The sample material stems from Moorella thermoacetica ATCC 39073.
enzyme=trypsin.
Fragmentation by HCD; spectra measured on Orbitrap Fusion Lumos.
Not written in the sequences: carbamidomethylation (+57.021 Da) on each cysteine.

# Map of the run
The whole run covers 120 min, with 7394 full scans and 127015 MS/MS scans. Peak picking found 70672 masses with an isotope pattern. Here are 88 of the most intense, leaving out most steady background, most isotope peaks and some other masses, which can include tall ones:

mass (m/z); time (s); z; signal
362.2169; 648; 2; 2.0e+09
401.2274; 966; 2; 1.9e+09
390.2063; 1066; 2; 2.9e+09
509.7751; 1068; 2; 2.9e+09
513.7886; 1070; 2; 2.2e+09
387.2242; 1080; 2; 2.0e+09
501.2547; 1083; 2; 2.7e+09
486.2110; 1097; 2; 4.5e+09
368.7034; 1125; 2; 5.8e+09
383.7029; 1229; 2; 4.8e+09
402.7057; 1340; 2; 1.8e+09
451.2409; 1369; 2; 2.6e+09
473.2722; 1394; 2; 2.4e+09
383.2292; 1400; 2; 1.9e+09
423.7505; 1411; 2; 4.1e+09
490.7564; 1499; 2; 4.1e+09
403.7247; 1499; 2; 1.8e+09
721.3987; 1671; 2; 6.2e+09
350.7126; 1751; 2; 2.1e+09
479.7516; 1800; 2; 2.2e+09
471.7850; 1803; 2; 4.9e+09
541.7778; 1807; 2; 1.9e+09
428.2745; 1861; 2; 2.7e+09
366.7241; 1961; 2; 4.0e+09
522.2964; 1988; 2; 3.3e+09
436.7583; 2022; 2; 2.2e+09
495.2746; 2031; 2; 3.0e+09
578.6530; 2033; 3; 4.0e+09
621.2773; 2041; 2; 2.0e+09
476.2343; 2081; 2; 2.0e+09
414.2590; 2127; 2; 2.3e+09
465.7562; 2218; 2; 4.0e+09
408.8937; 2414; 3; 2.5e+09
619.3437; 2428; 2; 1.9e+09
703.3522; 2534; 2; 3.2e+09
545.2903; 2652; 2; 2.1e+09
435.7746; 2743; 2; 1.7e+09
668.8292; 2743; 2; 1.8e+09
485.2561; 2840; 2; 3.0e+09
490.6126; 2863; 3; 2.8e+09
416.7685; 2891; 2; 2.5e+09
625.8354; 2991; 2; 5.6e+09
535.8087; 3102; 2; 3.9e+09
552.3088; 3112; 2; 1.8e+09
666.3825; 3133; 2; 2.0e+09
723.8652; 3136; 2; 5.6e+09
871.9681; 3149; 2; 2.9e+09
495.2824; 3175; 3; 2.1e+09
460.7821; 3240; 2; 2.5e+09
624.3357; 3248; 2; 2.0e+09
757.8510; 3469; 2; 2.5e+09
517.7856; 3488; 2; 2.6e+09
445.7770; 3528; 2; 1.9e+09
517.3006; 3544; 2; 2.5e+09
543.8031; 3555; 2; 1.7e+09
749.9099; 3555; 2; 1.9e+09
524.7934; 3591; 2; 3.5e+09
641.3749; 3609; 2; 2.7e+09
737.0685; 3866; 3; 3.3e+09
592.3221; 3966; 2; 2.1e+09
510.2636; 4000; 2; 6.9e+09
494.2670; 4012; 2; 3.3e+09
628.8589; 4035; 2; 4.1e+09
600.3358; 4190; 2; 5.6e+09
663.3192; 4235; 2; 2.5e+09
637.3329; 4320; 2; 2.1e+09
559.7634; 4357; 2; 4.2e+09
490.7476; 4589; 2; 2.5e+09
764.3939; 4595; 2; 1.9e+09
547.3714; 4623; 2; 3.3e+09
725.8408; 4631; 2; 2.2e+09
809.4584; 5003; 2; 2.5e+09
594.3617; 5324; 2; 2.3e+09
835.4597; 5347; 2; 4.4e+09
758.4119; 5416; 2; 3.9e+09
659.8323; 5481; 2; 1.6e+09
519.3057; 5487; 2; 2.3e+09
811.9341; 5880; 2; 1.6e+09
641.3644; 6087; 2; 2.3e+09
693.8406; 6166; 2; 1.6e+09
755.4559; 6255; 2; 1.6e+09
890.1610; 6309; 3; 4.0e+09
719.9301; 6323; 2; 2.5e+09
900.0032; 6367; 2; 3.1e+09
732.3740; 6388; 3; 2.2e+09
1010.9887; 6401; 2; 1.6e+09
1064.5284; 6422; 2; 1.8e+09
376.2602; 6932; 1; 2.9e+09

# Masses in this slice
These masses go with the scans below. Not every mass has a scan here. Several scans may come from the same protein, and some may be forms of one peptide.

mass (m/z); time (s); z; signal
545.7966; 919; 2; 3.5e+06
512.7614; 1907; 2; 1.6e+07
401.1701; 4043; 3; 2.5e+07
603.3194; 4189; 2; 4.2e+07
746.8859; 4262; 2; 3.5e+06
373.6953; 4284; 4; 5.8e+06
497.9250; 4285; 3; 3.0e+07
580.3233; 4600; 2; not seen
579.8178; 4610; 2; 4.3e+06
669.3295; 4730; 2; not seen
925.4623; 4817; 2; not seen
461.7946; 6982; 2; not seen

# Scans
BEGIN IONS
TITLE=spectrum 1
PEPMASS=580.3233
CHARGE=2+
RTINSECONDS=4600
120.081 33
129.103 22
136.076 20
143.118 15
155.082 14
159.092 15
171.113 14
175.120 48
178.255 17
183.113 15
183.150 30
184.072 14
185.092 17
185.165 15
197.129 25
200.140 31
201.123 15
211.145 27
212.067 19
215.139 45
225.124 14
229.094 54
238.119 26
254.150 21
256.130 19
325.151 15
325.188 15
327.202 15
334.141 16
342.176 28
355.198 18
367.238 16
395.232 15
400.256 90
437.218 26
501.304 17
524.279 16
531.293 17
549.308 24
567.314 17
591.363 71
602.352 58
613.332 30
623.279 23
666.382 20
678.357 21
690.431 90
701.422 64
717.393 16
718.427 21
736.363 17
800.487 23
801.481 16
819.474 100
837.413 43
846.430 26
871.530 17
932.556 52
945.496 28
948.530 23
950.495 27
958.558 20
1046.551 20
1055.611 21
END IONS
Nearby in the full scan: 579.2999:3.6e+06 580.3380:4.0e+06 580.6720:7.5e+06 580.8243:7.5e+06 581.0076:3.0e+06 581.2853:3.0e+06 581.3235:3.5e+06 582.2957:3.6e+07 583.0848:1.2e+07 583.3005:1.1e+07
Matched peaks: no assignments
Candidate peptides: unassigned

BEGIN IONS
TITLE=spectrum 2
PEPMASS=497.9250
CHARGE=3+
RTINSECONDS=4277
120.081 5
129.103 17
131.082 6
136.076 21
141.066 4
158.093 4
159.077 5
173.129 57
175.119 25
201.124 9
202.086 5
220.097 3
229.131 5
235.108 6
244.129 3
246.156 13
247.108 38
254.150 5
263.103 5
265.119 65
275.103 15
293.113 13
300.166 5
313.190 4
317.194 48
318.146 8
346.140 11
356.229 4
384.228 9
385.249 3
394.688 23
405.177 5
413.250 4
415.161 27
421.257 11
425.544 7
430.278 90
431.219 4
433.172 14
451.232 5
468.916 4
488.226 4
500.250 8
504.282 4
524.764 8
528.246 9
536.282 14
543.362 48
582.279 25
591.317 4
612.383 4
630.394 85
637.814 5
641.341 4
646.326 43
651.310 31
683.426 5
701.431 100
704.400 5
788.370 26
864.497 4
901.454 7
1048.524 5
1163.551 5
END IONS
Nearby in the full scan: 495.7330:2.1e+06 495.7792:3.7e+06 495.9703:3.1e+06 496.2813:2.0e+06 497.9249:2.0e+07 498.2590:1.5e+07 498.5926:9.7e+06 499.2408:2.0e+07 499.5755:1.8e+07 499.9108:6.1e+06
Matched peaks: y1 +R at 175.12; y3 +FV at 421.26; y4 +D at 536.28; y5 +D at 651.31; y6 +H at 788.37; y6++ at 394.69; y7 +L at 901.45; y7++ at 451.23; y8 +F at 1048.52; y8++ at 524.76; y9 +D at 1163.55; y9++ at 582.28; y10++ +K at 646.33; y10+++ at 431.22; y11+++ +L at 468.92; b2 +SL at 201.12; b5 +KDF at 591.32; b6 +L at 704.40; y1-NH3 at 158.09; y10-NH3++ at 637.81; a2 at 173.13; internal LKDF at 504.28; immonium F at 120.08
Candidate peptides:
1. SLKDFLHDDFVR (99%)
From: a variant or close relative of Carbon monoxide dehydrogenase/acetyl-CoA synthase subunit alpha (P27988)

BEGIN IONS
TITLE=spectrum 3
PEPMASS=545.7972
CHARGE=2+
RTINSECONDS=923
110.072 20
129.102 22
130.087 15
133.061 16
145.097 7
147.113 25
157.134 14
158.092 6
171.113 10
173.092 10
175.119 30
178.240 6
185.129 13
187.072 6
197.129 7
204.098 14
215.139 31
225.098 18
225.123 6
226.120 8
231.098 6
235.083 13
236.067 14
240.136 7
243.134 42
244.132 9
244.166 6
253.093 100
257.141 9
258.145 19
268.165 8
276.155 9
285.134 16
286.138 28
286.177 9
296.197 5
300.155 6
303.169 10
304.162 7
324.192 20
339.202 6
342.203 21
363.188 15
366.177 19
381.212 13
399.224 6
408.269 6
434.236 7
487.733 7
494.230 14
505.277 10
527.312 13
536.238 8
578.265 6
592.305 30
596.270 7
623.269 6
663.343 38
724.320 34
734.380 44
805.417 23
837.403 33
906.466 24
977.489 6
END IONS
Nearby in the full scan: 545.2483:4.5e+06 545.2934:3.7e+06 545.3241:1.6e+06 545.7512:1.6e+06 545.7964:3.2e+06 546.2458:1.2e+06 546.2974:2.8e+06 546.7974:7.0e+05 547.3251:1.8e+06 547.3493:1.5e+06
Matched peaks: y1 +R at 175.12; y4 +SAT at 434.24; y5 +A at 505.28; y6 +S at 592.31; y7 +A at 663.34; y8 +A at 734.38; y9 +A at 805.42; y10 +T at 906.47; b2 +LA at 185.13; b3 +T at 286.18; y1-NH3 at 158.09; b3-H2O at 268.17; b4-H2O at 339.20; a2 at 157.13
Candidate peptides:
1. LATAAASASATR (99%)
From: Tagatose-6-phosphate kinase (Moth_0611, Q2RKU8)

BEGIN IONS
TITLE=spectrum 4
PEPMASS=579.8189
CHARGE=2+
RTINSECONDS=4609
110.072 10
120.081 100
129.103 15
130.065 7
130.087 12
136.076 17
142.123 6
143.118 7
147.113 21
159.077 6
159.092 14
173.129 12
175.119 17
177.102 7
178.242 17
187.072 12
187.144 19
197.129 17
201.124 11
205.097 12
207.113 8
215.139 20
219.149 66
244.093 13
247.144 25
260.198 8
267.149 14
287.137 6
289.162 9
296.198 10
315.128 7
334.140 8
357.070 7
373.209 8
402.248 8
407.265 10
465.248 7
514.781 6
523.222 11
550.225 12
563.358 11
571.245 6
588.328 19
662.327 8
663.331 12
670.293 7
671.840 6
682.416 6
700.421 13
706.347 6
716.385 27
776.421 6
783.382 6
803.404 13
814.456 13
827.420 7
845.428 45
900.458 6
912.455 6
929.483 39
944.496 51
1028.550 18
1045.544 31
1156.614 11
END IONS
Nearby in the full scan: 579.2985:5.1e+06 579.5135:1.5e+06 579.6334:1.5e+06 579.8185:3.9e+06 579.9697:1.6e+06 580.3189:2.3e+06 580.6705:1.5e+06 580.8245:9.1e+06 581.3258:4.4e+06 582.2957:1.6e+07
Matched peaks: y1 +R at 175.12; y2 +N at 289.16; y3 +L at 402.25; y4 +W at 588.33; y5 +Q at 716.39; y6 +E at 845.43; y7 +V at 944.50; y8 +T at 1045.54; b2 +IT at 215.14; y6-H2O at 827.42; b2-H2O at 197.13; b3-H2O at 296.20; a2 at 187.14; immonium W at 159.09
Candidate peptides:
1. ITVEQWLNR (99%)
From: Phage integrase (Moth_1796, Q2RHJ2)

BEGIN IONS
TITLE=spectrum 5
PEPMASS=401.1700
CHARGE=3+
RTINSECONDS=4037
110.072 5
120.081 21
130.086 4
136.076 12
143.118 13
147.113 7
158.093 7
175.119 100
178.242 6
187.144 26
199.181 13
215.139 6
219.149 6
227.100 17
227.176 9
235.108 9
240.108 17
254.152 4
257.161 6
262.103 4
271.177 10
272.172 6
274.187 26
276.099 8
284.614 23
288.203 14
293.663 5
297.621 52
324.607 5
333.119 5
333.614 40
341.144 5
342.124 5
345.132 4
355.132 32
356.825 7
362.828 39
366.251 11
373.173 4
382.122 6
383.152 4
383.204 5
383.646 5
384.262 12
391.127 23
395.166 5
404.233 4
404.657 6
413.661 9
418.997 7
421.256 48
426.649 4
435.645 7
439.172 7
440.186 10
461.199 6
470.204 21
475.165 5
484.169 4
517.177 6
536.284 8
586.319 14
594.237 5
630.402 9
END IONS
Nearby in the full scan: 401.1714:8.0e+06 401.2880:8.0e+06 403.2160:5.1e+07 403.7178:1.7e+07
Against scan 2, this peptide measures about 290.26 Da lighter. Shared peaks include scan 2's y1, y3 and y4.
Matched peaks: y1 +R at 175.12; y2 +V at 274.19; y3 +F at 421.26; y4 +D at 536.28; y5++ +D[Cation:Ca] at 345.13; y6++ +H at 413.66; y7++ +L at 470.20; y8+++ +F at 362.83; b5++ at 333.61; b6++ +D at 391.13; y1-NH3 at 158.09; y2-NH3 at 257.16; y3-NH3 at 404.23; y6-H2O++ at 404.66; y7-H2O++ at 461.20; b5-H2O++ at 324.61; b6-H2O++ at 382.12; a2 at 235.11; precursor-H2O+++ at 395.17; immonium H at 110.07; immonium F at 120.08
Candidate peptides:
1. DFLHDDFVR with a calcium ion in place of two protons (+37.947 Da); the site is not settled (90%)
From: a variant or close relative of Carbon monoxide dehydrogenase/acetyl-CoA synthase subunit alpha (P27988)

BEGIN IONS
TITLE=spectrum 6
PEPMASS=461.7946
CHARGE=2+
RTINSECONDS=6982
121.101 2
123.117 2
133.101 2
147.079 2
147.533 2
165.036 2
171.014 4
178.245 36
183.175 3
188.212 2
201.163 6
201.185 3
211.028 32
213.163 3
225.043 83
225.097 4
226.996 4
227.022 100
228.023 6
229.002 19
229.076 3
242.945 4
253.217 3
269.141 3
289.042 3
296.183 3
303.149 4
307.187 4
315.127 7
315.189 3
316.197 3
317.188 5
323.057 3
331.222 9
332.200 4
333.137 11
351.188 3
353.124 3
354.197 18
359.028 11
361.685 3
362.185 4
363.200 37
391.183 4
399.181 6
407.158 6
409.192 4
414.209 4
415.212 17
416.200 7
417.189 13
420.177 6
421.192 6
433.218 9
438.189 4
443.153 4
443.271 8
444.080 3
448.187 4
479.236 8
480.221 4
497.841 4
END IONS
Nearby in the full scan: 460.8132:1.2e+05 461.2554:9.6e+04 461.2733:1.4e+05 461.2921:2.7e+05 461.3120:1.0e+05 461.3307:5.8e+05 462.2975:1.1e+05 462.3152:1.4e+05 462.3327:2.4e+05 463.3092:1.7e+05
Matched peaks: no assignments
Candidate peptides: unidentified

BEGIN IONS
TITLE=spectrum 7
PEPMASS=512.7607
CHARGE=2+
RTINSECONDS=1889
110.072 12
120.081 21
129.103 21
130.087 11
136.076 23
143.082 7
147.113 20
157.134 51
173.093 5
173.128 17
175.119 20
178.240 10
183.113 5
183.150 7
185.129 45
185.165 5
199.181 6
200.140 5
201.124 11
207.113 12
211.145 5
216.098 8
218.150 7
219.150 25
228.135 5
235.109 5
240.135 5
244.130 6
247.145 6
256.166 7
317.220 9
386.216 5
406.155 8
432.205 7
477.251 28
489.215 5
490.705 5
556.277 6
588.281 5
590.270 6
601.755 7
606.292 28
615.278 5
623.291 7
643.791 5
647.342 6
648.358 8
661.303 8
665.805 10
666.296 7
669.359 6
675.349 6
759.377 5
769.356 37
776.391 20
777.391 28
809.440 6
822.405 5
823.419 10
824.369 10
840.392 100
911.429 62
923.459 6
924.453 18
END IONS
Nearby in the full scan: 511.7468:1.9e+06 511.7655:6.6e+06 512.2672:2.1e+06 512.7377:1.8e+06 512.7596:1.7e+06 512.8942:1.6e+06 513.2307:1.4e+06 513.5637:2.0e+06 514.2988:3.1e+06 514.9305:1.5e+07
Matched peaks: y1 +K at 147.11; y3 +GL at 317.22; y4 +C at 477.25; y5 +E at 606.29; y6 +Y at 769.36; y7 +A at 840.39; y8 +A at 911.43; b2 +LA at 185.13; b3 +A at 256.17; y1-H2O at 129.10; y1-NH3 at 130.09; y5-H2O at 588.28; a2 at 157.13; internal AA at 143.08; internal AY-CO at 207.11; internal AY at 235.11; immonium Y at 136.08
Candidate peptides:
1. LAAYECGLK (99%)
From: NADH-quinone oxidoreductase subunit A (nuoA, Q2RJU7)

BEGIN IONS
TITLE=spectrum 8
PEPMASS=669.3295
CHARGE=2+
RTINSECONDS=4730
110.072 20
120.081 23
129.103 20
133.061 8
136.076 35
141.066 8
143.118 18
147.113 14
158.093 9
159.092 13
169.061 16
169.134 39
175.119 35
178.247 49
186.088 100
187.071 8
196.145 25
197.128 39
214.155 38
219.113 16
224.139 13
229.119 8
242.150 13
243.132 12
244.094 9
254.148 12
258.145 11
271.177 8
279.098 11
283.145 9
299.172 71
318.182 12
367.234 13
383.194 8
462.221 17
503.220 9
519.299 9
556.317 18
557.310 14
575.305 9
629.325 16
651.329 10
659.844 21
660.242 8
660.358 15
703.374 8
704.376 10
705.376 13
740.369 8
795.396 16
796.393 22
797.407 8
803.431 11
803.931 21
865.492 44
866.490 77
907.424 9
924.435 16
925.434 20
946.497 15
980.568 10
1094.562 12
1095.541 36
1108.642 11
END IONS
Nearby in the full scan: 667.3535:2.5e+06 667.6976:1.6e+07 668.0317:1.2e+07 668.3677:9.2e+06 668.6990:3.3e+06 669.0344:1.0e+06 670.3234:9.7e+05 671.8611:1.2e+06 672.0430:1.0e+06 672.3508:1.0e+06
Matched peaks: no assignments
Candidate peptides: unknown

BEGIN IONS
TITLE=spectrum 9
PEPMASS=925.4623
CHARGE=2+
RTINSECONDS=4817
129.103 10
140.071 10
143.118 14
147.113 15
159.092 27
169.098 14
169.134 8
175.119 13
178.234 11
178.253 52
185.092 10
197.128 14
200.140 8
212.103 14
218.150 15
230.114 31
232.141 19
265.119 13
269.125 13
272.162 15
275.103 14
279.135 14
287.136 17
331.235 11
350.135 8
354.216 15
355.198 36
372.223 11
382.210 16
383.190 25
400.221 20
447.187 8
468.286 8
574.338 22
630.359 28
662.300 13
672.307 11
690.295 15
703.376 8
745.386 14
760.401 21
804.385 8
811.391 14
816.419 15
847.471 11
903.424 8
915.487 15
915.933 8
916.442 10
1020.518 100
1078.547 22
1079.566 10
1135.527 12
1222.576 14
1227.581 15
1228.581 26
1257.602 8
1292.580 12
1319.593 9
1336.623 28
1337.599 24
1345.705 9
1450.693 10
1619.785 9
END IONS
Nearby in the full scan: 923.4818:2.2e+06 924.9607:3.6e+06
Matched peaks: no assignments
Candidate peptides: no confident match

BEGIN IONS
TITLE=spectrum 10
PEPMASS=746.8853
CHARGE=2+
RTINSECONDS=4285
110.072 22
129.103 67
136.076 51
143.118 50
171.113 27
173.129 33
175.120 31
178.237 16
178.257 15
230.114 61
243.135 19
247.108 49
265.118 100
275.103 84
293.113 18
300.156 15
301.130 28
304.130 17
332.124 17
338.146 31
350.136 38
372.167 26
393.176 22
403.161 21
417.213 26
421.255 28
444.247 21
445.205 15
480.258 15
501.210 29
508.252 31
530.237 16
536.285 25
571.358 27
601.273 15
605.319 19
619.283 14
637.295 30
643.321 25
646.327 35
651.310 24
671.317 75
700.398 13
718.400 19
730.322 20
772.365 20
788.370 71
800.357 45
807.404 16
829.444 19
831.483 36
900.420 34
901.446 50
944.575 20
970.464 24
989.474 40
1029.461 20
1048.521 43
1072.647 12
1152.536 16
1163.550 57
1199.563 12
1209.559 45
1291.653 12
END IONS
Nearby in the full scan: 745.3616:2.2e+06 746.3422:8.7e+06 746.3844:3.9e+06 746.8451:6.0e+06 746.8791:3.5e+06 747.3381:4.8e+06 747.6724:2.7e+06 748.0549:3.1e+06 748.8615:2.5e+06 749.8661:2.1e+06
Matched peaks: y1 +R at 175.12; y3 +FV at 421.26; y4 +D at 536.29; y5 +D at 651.31; y6 +H at 788.37; y7 +L at 901.45; y8 +F at 1048.52; y9 +D at 1163.55; y10 +K at 1291.65; y10++ at 646.33; b4 at 444.25; b10-NH3++ at 601.27; a2 at 173.13; immonium H at 110.07
Candidate peptides:
1. SLKDFLHDDFVR isolated at M+1 (99%)
From: a variant or close relative of Carbon monoxide dehydrogenase/acetyl-CoA synthase subunit alpha (P27988)

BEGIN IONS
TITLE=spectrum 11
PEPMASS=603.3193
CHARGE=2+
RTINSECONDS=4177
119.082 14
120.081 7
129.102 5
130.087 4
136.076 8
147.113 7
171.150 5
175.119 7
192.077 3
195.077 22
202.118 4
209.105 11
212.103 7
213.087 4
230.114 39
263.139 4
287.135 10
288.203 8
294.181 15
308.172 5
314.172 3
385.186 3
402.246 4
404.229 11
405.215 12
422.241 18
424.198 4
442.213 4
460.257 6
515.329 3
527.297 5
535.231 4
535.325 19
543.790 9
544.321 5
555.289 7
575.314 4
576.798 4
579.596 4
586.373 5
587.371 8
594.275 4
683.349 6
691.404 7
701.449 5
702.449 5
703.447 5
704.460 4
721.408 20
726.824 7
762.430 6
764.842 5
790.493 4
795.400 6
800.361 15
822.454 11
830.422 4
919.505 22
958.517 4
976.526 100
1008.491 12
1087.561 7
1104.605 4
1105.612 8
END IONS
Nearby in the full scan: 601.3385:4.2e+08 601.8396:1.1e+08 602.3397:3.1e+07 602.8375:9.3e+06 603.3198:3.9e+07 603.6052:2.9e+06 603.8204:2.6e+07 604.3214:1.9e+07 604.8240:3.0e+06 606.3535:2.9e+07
Matched peaks: y1 +K at 147.11; y2 +F at 294.18; y3 +Q at 422.24; y4 +I at 535.33; y5 +W at 721.41; y6 +T at 822.45; y7 +P at 919.51; y7++ at 460.26; y8 +G at 976.53; b2 +TQ at 230.11; b3 +G at 287.14; y1-H2O at 129.10; y1-NH3 at 130.09; y3-H2O at 404.23; y3-NH3 at 405.22; y8-H2O at 958.52; y9-NH3 at 1087.56; y9-H2O++ at 543.79; b2-H2O at 212.10; b2-NH3 at 213.09; a2 at 202.12; internal PTW at 385.19; immonium F at 120.08
Candidate peptides:
1. TQGPTWIQFK (99%)
From: NADH-quinone oxidoreductase subunit A (nuoA, Q2RJU7)
Apparently also in the isolation window: VVDMAFAGGLAR [z=2] - y1 at 175.12; b3 at 314.17; y6 at 544.32; y8 at 762.43; y10 at 1008.49

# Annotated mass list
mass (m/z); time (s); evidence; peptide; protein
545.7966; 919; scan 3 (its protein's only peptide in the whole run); LATAAASASATR; Tagatose-6-phosphate kinase (Q2RKU8) (rests on one peptide)
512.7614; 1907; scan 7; LAAYECGLK; nuoA
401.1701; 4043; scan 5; DFLHDDFVR and a calcium ion in place of two protons (+37.947 Da), position not fixed by the fragments; a variant or close relative of Carbon monoxide dehydrogenase/acetyl-CoA synthase subunit alpha (P27988)
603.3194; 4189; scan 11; TQGPTWIQFK; nuoA
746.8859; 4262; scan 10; SLKDFLHDDFVR isolated at M+1; a variant or close relative of Carbon monoxide dehydrogenase/acetyl-CoA synthase subunit alpha (P27988)
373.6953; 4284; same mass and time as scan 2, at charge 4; SLKDFLHDDFVR; a variant or close relative of Carbon monoxide dehydrogenase/acetyl-CoA synthase subunit alpha (P27988)
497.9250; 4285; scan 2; SLKDFLHDDFVR; a variant or close relative of Carbon monoxide dehydrogenase/acetyl-CoA synthase subunit alpha (P27988)
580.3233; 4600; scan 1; unknown; -
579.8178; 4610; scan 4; ITVEQWLNR; Phage integrase (Q2RHJ2)
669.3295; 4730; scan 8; unknown; -
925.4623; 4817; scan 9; unknown; -
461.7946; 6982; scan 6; unknown; -

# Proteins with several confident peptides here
- Scans 2, 5 and 10: 2 peptides of Carbon monoxide dehydrogenase/acetyl-CoA synthase subunit alpha (P27988) or of its close relatives.
- Scans 7 and 11: 2 peptides of NADH-quinone oxidoreductase subunit A (nuoA, Q2RJU7). These scans cover residues 41-59 of its 120 residues.